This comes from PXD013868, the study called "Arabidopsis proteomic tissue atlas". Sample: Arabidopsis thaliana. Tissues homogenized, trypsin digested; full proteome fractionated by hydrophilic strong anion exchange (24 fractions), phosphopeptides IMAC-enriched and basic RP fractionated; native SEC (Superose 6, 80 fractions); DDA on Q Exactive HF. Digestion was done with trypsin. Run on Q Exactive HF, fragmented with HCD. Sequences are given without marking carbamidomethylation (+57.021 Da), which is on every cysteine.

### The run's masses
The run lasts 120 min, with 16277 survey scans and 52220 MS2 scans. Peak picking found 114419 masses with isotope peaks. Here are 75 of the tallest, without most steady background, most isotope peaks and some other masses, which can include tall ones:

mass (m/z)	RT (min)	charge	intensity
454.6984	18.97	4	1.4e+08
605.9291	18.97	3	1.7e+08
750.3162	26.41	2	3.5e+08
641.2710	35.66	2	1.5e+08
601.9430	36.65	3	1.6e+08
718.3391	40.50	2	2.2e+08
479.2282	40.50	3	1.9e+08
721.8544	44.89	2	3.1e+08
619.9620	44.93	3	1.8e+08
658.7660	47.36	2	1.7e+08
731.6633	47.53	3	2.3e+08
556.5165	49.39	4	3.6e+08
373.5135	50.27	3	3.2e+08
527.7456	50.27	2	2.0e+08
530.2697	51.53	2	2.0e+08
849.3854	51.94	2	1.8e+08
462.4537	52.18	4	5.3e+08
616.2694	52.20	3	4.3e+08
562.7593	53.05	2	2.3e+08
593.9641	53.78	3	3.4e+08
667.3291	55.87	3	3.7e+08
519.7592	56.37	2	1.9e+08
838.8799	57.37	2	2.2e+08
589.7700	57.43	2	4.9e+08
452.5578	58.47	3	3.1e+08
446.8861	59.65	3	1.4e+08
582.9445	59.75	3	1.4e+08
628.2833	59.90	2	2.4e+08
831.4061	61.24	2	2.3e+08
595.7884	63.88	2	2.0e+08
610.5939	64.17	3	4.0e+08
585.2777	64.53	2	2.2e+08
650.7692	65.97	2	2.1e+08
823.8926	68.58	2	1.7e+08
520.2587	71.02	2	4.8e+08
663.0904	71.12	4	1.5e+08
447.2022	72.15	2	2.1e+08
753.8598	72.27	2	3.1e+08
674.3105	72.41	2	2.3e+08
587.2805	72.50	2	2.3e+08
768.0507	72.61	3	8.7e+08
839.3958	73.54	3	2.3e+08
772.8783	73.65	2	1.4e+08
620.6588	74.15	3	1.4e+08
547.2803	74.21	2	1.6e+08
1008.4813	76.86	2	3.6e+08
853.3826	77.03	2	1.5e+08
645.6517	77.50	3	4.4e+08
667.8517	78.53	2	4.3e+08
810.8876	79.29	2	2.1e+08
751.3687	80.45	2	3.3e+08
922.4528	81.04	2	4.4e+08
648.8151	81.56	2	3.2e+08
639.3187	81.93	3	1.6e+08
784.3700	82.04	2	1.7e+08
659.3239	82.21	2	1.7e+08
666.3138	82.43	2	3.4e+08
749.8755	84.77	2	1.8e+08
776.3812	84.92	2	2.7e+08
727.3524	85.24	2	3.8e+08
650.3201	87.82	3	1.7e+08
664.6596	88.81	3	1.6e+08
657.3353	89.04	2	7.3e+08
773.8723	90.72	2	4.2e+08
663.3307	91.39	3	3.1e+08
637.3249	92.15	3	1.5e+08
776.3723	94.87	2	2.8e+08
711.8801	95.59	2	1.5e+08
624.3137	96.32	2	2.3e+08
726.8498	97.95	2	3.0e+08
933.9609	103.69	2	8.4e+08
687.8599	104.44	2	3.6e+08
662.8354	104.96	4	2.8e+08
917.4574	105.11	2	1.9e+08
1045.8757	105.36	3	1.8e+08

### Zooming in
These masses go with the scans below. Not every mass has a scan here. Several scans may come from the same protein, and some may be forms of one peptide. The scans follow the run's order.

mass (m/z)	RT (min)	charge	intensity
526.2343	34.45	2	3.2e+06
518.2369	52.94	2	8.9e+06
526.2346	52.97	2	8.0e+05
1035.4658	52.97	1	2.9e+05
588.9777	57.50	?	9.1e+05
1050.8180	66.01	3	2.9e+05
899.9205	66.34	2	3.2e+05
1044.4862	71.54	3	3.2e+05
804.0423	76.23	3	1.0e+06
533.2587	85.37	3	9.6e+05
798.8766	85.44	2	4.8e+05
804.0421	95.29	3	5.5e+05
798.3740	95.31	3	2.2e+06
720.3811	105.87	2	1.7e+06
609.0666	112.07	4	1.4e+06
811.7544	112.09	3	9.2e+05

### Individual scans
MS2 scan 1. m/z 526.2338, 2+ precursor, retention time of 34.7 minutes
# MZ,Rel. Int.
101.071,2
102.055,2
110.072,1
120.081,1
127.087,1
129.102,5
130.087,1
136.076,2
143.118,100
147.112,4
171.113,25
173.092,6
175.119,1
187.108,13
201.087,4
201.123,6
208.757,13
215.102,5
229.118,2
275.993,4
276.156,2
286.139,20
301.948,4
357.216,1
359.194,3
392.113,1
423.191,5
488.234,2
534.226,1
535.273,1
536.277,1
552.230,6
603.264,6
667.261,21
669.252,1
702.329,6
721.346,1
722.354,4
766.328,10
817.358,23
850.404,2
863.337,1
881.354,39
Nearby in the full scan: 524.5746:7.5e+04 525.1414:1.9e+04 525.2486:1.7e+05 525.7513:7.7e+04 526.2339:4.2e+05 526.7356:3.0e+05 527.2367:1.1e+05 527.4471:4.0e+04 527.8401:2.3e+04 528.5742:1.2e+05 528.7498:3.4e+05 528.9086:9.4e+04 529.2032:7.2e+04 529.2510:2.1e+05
Potential peptides:
  GIDVDEM[Oxidation]EK (confidence 99%)
Peak identities:
immonium E	102.055
y(1)-H2O	129.102
y(1)-NH3	130.087
a(2)	143.118
y(1)	147.112
b(2)	171.113
internal-DV-CO	187.108
internal-ID-CO	201.123
internal-DV	215.102
internal-ID	229.118
y(2)	276.156
b(3)	286.139
y(3)-CH4SO	359.194
internal-DEM[Oxidation]	392.113
y(3)	423.191
y(4)-CH4SO	488.234
y(4)-H2O	534.226
y(4)	552.230
y(5)-CH4SO	603.264
y(5)	667.261
y(6)-CH4SO	702.329
y(6)	766.328
y(7)-CH4SO	817.358
y(7)-H2O	863.337
y(7)	881.354

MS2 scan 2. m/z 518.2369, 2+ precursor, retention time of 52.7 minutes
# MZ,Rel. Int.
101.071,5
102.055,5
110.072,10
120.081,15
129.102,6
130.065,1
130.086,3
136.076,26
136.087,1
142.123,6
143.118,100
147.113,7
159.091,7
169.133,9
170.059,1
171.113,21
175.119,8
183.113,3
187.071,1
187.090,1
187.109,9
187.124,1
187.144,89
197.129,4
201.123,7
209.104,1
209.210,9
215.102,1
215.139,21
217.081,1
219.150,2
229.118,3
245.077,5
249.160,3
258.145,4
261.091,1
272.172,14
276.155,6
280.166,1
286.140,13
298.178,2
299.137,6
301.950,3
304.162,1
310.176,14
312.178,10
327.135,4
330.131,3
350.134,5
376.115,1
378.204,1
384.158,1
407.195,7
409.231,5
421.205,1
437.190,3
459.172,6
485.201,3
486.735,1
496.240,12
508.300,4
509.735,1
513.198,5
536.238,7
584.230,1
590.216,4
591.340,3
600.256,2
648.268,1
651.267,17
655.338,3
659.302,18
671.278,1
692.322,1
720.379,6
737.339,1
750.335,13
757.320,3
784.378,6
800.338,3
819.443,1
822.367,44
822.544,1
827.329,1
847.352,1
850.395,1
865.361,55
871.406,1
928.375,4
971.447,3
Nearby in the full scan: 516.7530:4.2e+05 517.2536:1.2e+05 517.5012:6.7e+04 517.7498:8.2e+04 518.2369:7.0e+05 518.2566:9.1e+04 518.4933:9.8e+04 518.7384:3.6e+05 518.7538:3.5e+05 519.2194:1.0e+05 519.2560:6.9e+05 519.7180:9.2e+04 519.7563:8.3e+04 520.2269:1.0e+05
Against scan 1, this peptide measures about 15.99 Da lighter. Recurring here: that scan's b(2), b(3), y(1) and y(2). Moved by the same mass: that scan's y(3) to 407.195, y(4) to 536.238, y(5) to 651.267, y(6) to 750.335, y(7) to 865.361.
Potential peptides:
  GIDVDEMEK (confidence 99%)
Peak identities:
immonium E	102.055
y(1)-H2O	129.102
y(1)-NH3	130.086
a(2)	143.118
y(1)	147.113
b(2)	171.113
a(3)	258.145
y(2)	276.155
b(3)	286.140
internal-DVD	330.131
internal-DEM	376.115
y(3)	407.195
internal-DVDE	459.172
y(4)	536.238
y(5)	651.267
y(6)	750.335
y(7)-H2O	847.352
y(7)	865.361
Likely also present: TLYYGEYK, 2+, precursor 518.75. Ions: b(2) 215.139, y(2) 310.176, b(3) 378.204, y(4) 496.240, y(5) 659.302, y(6) 822.367

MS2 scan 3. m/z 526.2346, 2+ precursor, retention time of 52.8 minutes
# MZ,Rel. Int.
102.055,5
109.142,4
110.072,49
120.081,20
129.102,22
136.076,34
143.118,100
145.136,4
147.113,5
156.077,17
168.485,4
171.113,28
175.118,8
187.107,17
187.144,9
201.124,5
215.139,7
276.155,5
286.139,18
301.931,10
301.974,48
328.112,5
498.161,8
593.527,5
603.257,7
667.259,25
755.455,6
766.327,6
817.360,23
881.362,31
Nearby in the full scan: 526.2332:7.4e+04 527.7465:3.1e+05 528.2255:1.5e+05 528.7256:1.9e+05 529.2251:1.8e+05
The same precursor as scan 1, but 18 min later. Recurring here: that scan's b(2), b(3), y(1), y(2), y(5), y(6) and y(7).
Potential peptides:
  GIDVDEM[Oxidation]EK (confidence 99%)
Peak identities:
immonium E	102.055
y(1)-H2O	129.102
a(2)	143.118
y(1)	147.113
b(2)	171.113
y(2)	276.155
b(3)	286.139
y(5)-CH4SO	603.257
y(5)	667.259
y(6)	766.327
y(7)-CH4SO	817.360
y(7)	881.362

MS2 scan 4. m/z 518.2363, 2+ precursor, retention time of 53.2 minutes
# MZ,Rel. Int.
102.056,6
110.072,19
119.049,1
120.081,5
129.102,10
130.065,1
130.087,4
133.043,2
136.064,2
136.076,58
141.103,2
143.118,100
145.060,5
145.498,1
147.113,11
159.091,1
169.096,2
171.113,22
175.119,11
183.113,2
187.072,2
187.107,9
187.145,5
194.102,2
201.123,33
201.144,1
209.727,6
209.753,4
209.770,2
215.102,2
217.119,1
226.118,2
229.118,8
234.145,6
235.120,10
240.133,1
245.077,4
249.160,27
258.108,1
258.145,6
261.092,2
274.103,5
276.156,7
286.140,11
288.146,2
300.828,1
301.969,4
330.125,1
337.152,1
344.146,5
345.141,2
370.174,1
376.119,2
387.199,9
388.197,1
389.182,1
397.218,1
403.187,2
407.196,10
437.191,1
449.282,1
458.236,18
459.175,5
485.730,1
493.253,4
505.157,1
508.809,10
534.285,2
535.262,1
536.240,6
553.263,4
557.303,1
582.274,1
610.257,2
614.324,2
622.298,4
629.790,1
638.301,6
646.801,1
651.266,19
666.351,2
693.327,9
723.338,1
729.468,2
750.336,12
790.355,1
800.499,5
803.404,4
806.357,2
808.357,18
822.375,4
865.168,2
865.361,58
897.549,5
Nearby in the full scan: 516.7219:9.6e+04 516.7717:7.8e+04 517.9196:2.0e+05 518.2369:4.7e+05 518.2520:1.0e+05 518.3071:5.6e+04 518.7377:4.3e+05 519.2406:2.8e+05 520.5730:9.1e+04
The same precursor as scan 2. Recurring here: scan 2's b(3), y(1), y(2), y(3), y(4), y(5), y(6) and y(7).
Potential peptides:
  GIDVDEMEK (confidence 99%)
Peak identities:
immonium E	102.056
y(1)-H2O	129.102
y(1)-NH3	130.087
a(2)	143.118
y(1)	147.113
b(2)	171.113
a(3)	258.145
y(2)	276.156
b(3)	286.140
internal-VDE	344.146
internal-DEM	376.119
y(3)-H2O	389.182
y(3)	407.196
internal-DVDE	459.175
internal-DEME	505.157
y(4)	536.240
y(5)	651.266
y(6)	750.336
y(7)	865.361

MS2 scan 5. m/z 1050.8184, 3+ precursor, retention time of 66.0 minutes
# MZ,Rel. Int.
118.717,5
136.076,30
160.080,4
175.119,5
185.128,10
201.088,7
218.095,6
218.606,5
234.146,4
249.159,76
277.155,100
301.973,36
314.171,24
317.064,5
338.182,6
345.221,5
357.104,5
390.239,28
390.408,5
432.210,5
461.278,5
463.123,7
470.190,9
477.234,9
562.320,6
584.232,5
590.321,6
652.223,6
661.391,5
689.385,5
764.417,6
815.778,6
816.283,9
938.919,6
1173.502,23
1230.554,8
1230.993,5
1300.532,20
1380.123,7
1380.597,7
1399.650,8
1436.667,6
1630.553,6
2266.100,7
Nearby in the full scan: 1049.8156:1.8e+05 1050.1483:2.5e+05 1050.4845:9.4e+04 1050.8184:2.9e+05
Potential peptides:
  LYIAEVNPDQEPTYDGM[Oxidation]SN[Deamidated]TESTDKVSK via the M+2 peak (confidence 55%)
  LYIAEVNPDQ[Deamidated]EPTYDGM[Oxidation]SNTESTDKVSK via the M+2 peak (confidence 20%)
  LYIAEVNPDQEPTYDGM[Oxidation]SNTESTDKVSK via the M+3 peak (confidence 15%)
The extra dalton could be deamidation or an isotope peak.
Peak identities (first sequence):
immonium Y	136.076
internal-IA	185.128
internal-AE	201.088
y(2)	234.146
a(2)	249.159
b(2)	277.155
internal-IAE	314.171
b(3)	390.239
internal-STDK	432.210
b(4)	461.278
internal-PDQE	470.190
internal-YIAE	477.234
b(5)	590.321
a(6)	661.391
b(6)	689.385
y(7)	764.417
y(17)(2+)	938.919
y(21)(2+)	1173.502

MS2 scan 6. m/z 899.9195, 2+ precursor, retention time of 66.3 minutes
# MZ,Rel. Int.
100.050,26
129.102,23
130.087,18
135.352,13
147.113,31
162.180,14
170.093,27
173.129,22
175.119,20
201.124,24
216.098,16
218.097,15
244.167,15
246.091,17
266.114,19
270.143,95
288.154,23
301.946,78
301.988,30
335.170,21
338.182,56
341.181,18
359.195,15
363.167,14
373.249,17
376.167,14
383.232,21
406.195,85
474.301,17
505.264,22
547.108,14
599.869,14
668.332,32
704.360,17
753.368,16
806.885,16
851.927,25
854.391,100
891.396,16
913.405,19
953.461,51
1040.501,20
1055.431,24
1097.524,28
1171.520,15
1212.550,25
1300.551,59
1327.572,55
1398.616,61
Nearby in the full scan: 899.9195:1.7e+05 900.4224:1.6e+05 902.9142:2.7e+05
Potential peptides:
  LSSLADN[Deamidated]GSVGEYVGSDK (confidence 99%)
Peak identities:
y(1)-H2O	129.102
y(1)-NH3	130.087
y(1)	147.113
a(2)	173.129
b(2)	201.124
b(3)-H2O	270.143
b(3)	288.154
internal-SSLA	359.195
b(4)-H2O	383.232
y(4)	406.195
y(5)	505.264
y(6)	668.332
y(8)	854.391
prec-NH3(2+)	891.396
y(9)	953.461
y(10)	1040.501
y(11)	1097.524
y(12)	1212.550
y(13)	1327.572
y(14)	1398.616

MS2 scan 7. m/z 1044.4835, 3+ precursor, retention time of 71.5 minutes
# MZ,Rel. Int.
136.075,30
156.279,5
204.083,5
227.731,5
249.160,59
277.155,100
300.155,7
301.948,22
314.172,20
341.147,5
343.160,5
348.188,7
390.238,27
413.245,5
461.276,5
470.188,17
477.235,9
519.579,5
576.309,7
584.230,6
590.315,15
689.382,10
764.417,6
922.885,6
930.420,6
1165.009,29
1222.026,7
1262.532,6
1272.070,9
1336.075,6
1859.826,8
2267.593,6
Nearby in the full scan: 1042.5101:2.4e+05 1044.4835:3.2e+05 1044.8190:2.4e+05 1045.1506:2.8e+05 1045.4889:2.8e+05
Potential peptides:
  LYIAEVNPDQEPTYDGMSNTESTDKVSK (confidence 90%)
Peak identities:
immonium Y	136.075
a(2)	249.160
b(2)	277.155
internal-AEV	300.155
internal-IAE	314.172
internal-PDQ	341.147
internal-EVN	343.160
internal-YIA	348.188
b(3)	390.238
b(4)	461.276
internal-PDQE	470.188
internal-YIAE	477.235
b(5)	590.315
b(6)	689.382
y(7)	764.417
y(17)(2+)	930.420
y(21)(2+)	1165.009
y(22)(2+)	1222.026
y(24)(2+)	1336.075
y(17)	1859.826

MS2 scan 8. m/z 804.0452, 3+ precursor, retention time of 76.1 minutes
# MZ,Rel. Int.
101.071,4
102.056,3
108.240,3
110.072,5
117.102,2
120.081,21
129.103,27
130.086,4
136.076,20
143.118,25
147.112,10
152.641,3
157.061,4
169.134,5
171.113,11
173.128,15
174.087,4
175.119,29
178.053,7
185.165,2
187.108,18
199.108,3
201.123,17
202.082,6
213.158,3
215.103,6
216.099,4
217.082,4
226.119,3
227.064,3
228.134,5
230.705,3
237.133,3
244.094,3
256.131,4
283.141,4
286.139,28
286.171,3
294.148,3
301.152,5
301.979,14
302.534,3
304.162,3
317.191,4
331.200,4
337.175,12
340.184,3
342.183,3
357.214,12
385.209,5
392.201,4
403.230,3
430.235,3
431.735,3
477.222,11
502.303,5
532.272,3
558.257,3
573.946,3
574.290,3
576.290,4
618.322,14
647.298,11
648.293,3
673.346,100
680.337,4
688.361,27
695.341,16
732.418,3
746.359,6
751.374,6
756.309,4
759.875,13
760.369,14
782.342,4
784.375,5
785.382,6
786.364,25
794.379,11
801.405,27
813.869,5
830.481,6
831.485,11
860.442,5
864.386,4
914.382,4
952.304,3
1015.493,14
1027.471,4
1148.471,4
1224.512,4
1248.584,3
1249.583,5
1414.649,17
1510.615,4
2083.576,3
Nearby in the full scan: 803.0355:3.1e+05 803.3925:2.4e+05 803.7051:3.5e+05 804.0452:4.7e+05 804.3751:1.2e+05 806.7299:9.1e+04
Potential peptides:
  GIDVDEM[Oxidation]EKDFVDVQPVCAAR via the M+1 peak (confidence 99%)
Peak identities:
immonium Q	101.071
immonium E	102.056
immonium F	120.081
a(2)	143.118
b(2)	171.113
y(1)	175.119
b(3)	286.139
y(3)	317.191
y(6)(2+)	337.175
a(4)	357.214
b(4)	385.209
y(4)	477.222
y(5)	576.290
y(6)	673.346
y(7)-NH3	784.375
y(7)-NH3+i	785.382
y(7)	801.405
y(9)	1015.493
b(10)	1148.471

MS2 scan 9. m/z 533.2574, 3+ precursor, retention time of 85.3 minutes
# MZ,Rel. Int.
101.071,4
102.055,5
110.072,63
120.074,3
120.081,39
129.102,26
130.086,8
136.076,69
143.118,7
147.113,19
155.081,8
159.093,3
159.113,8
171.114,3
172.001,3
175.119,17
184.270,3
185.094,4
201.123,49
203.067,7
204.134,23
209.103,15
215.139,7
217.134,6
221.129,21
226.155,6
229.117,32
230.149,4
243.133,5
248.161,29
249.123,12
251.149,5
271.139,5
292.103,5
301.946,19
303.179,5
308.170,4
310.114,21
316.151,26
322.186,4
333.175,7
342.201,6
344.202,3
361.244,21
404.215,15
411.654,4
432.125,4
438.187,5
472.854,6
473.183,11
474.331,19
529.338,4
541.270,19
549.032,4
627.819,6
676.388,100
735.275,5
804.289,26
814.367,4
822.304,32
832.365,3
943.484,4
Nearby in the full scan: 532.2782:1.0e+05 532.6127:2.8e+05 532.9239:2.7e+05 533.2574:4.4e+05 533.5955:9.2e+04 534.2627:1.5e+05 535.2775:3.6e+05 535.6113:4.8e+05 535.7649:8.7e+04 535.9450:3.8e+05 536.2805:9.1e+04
Potential peptides:
  GDHYFDSVSDILTK via the M+1 peak (confidence 99%)
Peak identities:
immonium H	110.072
immonium F	120.081
y(1)-H2O	129.102
y(1)-NH3	130.086
immonium Y	136.076
y(1)	147.113
internal-DI-CO	201.123
internal-DS	203.067
internal-LT	215.139
internal-DI	229.117
y(2)-H2O	230.149
y(2)	248.161
b(3)-H2O	292.103
b(3)	310.114
internal-SDI	316.151
internal-DIL	342.201
y(3)	361.244
b(7)(2+)	411.654
b(4)	473.183
y(4)	474.331
y(6)	676.388
b(6)	735.275
b(7)-H2O	804.289
b(7)	822.304

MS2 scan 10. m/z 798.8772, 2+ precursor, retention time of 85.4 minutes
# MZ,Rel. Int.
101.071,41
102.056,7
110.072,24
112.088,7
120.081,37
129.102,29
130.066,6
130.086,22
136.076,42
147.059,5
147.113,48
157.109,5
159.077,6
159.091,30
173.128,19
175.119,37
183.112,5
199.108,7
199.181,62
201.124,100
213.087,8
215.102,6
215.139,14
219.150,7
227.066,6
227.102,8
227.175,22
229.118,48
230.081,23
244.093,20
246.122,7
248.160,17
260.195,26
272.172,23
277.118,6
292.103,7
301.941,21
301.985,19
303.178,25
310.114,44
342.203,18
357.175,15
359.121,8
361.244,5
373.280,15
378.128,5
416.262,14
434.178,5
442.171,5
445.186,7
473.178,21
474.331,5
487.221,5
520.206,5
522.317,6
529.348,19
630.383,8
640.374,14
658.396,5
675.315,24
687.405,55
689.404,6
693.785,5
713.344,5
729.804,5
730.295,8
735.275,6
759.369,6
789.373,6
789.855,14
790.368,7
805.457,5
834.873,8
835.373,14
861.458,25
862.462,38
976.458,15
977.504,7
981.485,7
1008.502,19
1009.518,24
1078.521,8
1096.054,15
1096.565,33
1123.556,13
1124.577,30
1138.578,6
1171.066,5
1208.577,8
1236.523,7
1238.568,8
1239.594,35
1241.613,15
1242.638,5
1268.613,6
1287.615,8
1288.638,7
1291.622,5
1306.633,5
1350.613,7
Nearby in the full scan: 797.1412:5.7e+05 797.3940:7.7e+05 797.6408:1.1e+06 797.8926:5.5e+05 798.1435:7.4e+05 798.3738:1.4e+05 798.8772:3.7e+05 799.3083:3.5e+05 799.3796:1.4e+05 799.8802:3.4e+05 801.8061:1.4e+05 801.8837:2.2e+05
Potential peptides:
  GDHYFDSVSDILTK (confidence 90%)
Peak identities:
immonium H	110.072
immonium F	120.081
y(1)-H2O	129.102
y(1)-NH3	130.086
immonium Y	136.076
y(1)	147.113
y(2)	248.160
b(3)-H2O	292.103
b(3)	310.114
internal-DIL	342.203
y(3)	361.244
a(4)	445.186
b(4)	473.178
y(4)	474.331
b(12)(2+)	675.315
b(6)	735.275
prec-NH3(2+)	790.368
y(9)	977.504
y(10)	1124.577
b(11)	1236.523

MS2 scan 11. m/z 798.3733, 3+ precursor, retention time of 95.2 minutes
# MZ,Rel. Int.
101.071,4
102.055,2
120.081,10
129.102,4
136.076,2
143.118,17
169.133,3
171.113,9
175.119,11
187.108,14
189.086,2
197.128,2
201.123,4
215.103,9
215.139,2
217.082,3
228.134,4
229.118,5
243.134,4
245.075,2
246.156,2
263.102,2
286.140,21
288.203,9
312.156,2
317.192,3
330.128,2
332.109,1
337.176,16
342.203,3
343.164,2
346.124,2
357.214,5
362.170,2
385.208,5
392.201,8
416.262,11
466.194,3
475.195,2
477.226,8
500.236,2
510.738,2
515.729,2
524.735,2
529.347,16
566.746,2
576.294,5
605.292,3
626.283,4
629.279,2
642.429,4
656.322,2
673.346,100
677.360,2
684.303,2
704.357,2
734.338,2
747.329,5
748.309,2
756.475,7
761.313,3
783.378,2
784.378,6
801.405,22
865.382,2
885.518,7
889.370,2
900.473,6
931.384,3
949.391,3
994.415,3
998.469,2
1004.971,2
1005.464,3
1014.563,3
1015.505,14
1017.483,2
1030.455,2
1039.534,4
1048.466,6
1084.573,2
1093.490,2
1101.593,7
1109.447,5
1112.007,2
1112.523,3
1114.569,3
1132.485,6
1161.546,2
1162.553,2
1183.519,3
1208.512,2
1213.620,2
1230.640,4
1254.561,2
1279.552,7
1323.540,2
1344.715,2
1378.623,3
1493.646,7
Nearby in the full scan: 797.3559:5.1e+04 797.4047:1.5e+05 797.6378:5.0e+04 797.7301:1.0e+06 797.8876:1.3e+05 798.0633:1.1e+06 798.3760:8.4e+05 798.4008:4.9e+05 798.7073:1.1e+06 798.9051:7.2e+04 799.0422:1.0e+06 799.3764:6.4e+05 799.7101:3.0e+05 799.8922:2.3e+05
Potential peptides:
  GIDVDEMEKDFVDVQPVCAAR (confidence 99%)
Peak identities:
immonium Q	101.071
immonium E	102.055
immonium F	120.081
a(2)	143.118
internal-PV-CO	169.133
b(2)	171.113
y(1)	175.119
internal-DV-CO	187.108
internal-PV	197.128
internal-DV	215.103
internal-DE-CO	217.082
internal-VQ	228.134
internal-DE	245.075
y(2)	246.156
internal-DF	263.102
b(3)	286.140
y(3)	317.192
internal-DVD	330.128
y(6)(2+)	337.176
internal-DVQ	343.164
a(4)	357.214
internal-DFV	362.170
b(4)	385.208
y(4)	477.226
b(5)	500.236
b(10)(2+)	566.746
y(5)	576.294
b(6)	629.279
y(6)-NH3	656.322
y(6)	673.346
b(13)(2+)	747.329
y(7)-NH3	784.378
y(7)	801.405
b(8)	889.370
y(8)	900.473
y(9)-NH3	998.469
y(9)	1015.505
b(18)-NH3(2+)	1030.455
y(19)(2+)	1112.007
y(10)	1114.569
b(10)	1132.485
b(11)	1279.552
b(12)	1378.623
b(13)	1493.646
Likely also present: LDCKDETSVLESEENILQLR, 3+, precursor 797.73. Ions: b(2) 229.118, y(2) 288.203, y(3) 416.262, y(4) 529.347, y(5) 642.429, y(6) 756.475, b(6) 761.313, y(7) 885.518, b(8) 949.391, y(8) 1014.563, b(9) 1048.466, y(9) 1101.593, b(10) 1161.546, y(10) 1230.640

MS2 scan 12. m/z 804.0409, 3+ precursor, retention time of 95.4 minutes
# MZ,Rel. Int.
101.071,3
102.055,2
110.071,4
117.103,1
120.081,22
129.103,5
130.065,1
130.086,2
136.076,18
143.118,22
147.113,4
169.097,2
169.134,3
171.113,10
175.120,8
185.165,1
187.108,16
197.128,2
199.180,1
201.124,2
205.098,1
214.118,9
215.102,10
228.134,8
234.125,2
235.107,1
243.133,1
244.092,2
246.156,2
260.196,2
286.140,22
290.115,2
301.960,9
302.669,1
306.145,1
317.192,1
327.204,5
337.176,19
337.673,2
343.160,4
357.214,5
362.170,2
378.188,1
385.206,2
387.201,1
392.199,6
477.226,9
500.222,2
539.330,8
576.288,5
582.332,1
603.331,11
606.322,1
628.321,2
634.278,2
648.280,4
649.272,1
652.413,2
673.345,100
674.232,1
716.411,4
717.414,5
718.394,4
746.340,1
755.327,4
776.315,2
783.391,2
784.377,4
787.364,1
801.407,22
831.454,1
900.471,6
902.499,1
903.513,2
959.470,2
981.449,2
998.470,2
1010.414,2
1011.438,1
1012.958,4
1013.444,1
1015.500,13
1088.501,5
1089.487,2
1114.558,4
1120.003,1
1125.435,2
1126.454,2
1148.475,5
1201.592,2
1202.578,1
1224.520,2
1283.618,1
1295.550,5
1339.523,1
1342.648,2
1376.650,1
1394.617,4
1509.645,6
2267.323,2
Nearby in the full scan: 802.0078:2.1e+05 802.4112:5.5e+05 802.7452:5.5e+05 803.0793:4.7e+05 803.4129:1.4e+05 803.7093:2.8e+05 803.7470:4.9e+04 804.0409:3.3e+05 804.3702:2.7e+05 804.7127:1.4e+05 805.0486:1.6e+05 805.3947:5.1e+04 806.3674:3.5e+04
Potential peptides:
  GIDVDEM[Oxidation]EKDFVDVQPVCAAR via the M+1 peak (confidence 99%)
Peak identities:
immonium Q	101.071
immonium E	102.055
immonium F	120.081
a(2)	143.118
internal-PV-CO	169.134
b(2)	171.113
y(1)	175.120
internal-DV-CO	187.108
internal-PV	197.128
internal-DV	215.102
internal-VQ	228.134
y(2)	246.156
b(3)	286.140
y(3)	317.192
y(6)(2+)	337.176
internal-DVQ	343.160
a(4)	357.214
internal-DFV	362.170
b(4)	385.206
y(4)	477.226
y(5)	576.288
b(11)(2+)	648.280
y(6)	673.345
b(13)(2+)	755.327
b(7)	776.315
y(7)-NH3	784.377
y(7)	801.407
y(8)	900.471
y(9)-NH3	998.470
y(17)(2+)	1012.958
y(9)	1015.500
y(10)	1114.558
y(19)(2+)	1120.003
b(10)	1148.475
b(11)	1295.550
y(12)	1376.650
b(12)	1394.617
b(13)	1509.645

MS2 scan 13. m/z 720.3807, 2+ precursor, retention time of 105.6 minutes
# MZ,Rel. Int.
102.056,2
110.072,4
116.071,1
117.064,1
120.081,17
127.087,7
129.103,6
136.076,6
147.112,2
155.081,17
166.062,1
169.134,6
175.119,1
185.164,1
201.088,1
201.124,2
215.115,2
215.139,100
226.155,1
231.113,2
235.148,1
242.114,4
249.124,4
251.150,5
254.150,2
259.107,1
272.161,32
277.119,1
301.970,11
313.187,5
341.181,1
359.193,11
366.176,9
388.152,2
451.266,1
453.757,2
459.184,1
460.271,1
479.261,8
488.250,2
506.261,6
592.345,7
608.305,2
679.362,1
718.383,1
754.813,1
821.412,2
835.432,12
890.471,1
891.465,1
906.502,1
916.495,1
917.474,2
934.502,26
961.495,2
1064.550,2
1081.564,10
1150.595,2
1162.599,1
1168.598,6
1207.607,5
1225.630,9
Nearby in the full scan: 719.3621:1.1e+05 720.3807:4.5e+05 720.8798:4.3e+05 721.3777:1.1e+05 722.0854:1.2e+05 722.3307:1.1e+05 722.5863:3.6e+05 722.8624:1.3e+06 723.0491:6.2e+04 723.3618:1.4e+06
Potential peptides:
  LHDILENVFSGPV (confidence 99%)
Peak identities:
immonium E	102.056
immonium H	110.072
immonium F	120.081
internal-GP-CO	127.087
internal-GP	155.081
y(2)	215.139
internal-SGP	242.114
b(2)	251.150
y(3)-H2O	254.150
y(3)	272.161
y(4)-H2O	341.181
y(4)	359.193
b(3)	366.176
a(4)	451.266
b(4)	479.261
y(5)-H2O	488.250
y(5)	506.261
b(5)	592.345
b(7)	835.432
a(8)	906.502
b(8)-H2O	916.495
b(8)-NH3	917.474
b(8)	934.502
y(9)	961.495
b(9)-NH3	1064.550
b(9)	1081.564
b(10)-H2O	1150.595
b(10)	1168.598
b(11)-H2O	1207.607
b(11)	1225.630

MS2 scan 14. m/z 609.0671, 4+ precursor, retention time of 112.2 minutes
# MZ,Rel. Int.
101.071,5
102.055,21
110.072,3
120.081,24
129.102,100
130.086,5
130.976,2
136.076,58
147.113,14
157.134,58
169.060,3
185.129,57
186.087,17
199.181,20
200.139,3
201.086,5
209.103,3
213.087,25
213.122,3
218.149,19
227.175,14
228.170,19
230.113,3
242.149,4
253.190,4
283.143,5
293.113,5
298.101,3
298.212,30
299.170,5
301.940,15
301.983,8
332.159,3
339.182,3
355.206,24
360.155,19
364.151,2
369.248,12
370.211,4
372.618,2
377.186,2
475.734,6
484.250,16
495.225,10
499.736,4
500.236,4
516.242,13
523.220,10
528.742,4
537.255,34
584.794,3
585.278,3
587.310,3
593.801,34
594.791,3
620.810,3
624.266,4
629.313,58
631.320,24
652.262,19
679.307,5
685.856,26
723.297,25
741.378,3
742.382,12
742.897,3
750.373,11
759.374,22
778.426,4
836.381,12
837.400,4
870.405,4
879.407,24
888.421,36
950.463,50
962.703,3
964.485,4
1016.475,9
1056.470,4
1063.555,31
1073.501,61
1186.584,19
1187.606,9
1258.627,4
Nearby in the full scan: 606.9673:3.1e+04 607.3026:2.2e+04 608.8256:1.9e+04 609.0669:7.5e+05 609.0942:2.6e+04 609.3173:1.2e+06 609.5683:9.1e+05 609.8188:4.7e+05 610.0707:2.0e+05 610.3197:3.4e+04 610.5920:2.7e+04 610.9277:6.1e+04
Potential peptides:
  VKPDFYEALLALGQEQFEHAK (confidence 99%)
Peak identities:
immonium Q	101.071
immonium E	102.055
immonium H	110.072
immonium F	120.081
y(1)-H2O	129.102
y(1)-NH3	130.086
immonium Y	136.076
y(1)	147.113
internal-AL-CO	157.134
internal-AL	185.129
internal-GQ	186.087
internal-LL-CO	199.181
y(2)-H2O	200.139
internal-EA	201.086
internal-HA	209.103
internal-PD	213.087
y(2)	218.149
internal-LL	227.175
b(2)	228.170
internal-ALG	242.149
internal-YE	293.113
internal-ALL	298.212
internal-LGQ	299.170
y(3)	355.206
internal-PDF	360.155
internal-YEA	364.151
internal-ALLA	369.248
b(8)(2+)	475.734
y(4)	484.250
y(8)-H2O(2+)	499.736
y(8)-NH3(2+)	500.236
internal-PDFY	523.220
y(9)-NH3(2+)	528.742
y(9)(2+)	537.255
y(10)-H2O(2+)	584.794
y(10)-NH3(2+)	585.278
b(5)	587.310
y(10)(2+)	593.801
y(11)-NH3(2+)	620.810
y(11)(2+)	629.313
y(5)	631.320
internal-PDFYE	652.262
y(12)(2+)	685.856
internal-PDFYEA	723.297
y(6)-H2O	741.378
b(6)	750.373
y(6)	759.374
y(7)-H2O	870.405
y(7)	888.421
b(8)	950.463
y(8)	1016.475
y(9)-NH3	1056.470
b(9)	1063.555
y(9)	1073.501
y(10)	1186.584

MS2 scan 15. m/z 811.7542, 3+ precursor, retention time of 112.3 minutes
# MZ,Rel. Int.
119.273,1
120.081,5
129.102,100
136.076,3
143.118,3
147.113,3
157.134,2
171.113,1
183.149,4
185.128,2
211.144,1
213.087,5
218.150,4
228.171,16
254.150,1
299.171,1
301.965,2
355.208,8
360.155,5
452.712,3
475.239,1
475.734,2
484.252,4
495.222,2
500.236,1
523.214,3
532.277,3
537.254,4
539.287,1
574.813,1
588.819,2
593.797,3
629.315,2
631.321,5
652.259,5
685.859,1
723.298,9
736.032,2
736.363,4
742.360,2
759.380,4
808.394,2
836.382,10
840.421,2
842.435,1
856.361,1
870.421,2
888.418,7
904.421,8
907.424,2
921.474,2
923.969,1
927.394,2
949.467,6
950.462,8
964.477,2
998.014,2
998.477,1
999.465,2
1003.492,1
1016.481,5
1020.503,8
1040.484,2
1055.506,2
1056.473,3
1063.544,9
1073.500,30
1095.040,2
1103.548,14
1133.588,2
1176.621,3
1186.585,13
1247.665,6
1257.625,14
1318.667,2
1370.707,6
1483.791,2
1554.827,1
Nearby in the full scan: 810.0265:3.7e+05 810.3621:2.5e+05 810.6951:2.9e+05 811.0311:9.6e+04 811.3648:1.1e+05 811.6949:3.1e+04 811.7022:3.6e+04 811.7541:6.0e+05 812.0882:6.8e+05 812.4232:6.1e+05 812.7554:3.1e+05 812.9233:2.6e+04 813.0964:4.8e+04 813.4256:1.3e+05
The same neutral mass as scan 14, at another charge and at about the same time. The peaks in common include that scan's y(7), y(8), y(9), y(9)(2+), y(10), y(10)(2+), y(11)(2+) and y(12)(2+).
Potential peptides:
  VKPDFYEALLALGQEQFEHAK (confidence 99%)
Peak identities:
immonium F	120.081
y(1)-H2O	129.102
immonium Y	136.076
internal-LG-CO	143.118
y(1)	147.113
internal-AL-CO	157.134
internal-LG	171.113
internal-AL	185.128
b(2)-NH3	211.144
internal-PD	213.087
y(2)	218.150
b(2)	228.171
internal-LGQ	299.171
y(3)	355.208
internal-PDF	360.155
b(8)(2+)	475.734
y(4)	484.252
b(9)(2+)	532.277
y(9)(2+)	537.254
b(10)(2+)	588.819
y(10)(2+)	593.797
y(11)(2+)	629.315
y(5)	631.321
internal-PDFYE	652.259
y(12)(2+)	685.859
internal-PDFYEA	723.298
y(19)(3+)	736.032
y(19)(3+)+i	736.363
y(6)	759.380
y(15)(2+)	842.435
y(7)	888.418
y(16)(2+)	923.969
b(8)	950.462
y(8)-H2O	998.477
y(8)	1016.481
y(9)-NH3	1056.473
b(9)	1063.544
y(9)	1073.500
y(19)-NH3(2+)	1095.040
y(19)(2+)	1103.548
b(10)	1176.621
y(10)	1186.585
b(11)	1247.665
y(11)	1257.625
y(12)	1370.707
y(13)	1483.791
y(14)	1554.827

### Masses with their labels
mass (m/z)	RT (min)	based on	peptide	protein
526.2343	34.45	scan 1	GIDVDEM[Oxidation]EK	PHOX4 (or a close relative)
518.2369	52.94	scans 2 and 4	GIDVDEMEK	PHOX4 (or a close relative)
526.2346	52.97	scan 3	GIDVDEM[Oxidation]EK	PHOX4 (or a close relative)
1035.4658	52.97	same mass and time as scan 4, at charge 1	GIDVDEMEK	PHOX4 (or a close relative)
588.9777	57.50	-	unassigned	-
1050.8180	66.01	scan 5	LYIAEVNPDQEPTYDGM[Oxidation]SN[Deamidated]TESTDKVSK via the M+2 peak (uncertain)	PHOX4
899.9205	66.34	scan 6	LSSLADN[Deamidated]GSVGEYVGSDK	PHOX4
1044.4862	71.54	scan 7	LYIAEVNPDQEPTYDGMSNTESTDKVSK	PHOX4
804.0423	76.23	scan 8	GIDVDEM[Oxidation]EKDFVDVQPVCAAR via the M+1 peak	PHOX4
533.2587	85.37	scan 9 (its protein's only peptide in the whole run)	GDHYFDSVSDILTK via the M+1 peak	F7G19.8 (rests on one peptide)
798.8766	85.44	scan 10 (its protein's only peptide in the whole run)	GDHYFDSVSDILTK	F7G19.8 (rests on one peptide)
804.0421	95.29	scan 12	GIDVDEM[Oxidation]EKDFVDVQPVCAAR via the M+1 peak	PHOX4
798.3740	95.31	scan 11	GIDVDEMEKDFVDVQPVCAAR	PHOX4
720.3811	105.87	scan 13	LHDILENVFSGPV	PHOX4
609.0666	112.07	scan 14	VKPDFYEALLALGQEQFEHAK	PHOX4
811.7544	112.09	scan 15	VKPDFYEALLALGQEQFEHAK	PHOX4

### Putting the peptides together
- Scans 1, 2, 3, 4, 5, 6, 7, 8, 11, 12, 13, 14 and 15: 6 peptides of Protein PHOX4 (PHOX4, F4JTI1). These scans cover residues 176-196, 391-418, 420-437, 561-581 and 770-782 of its 782 residues. 1 of the peptides could also come from a close relative.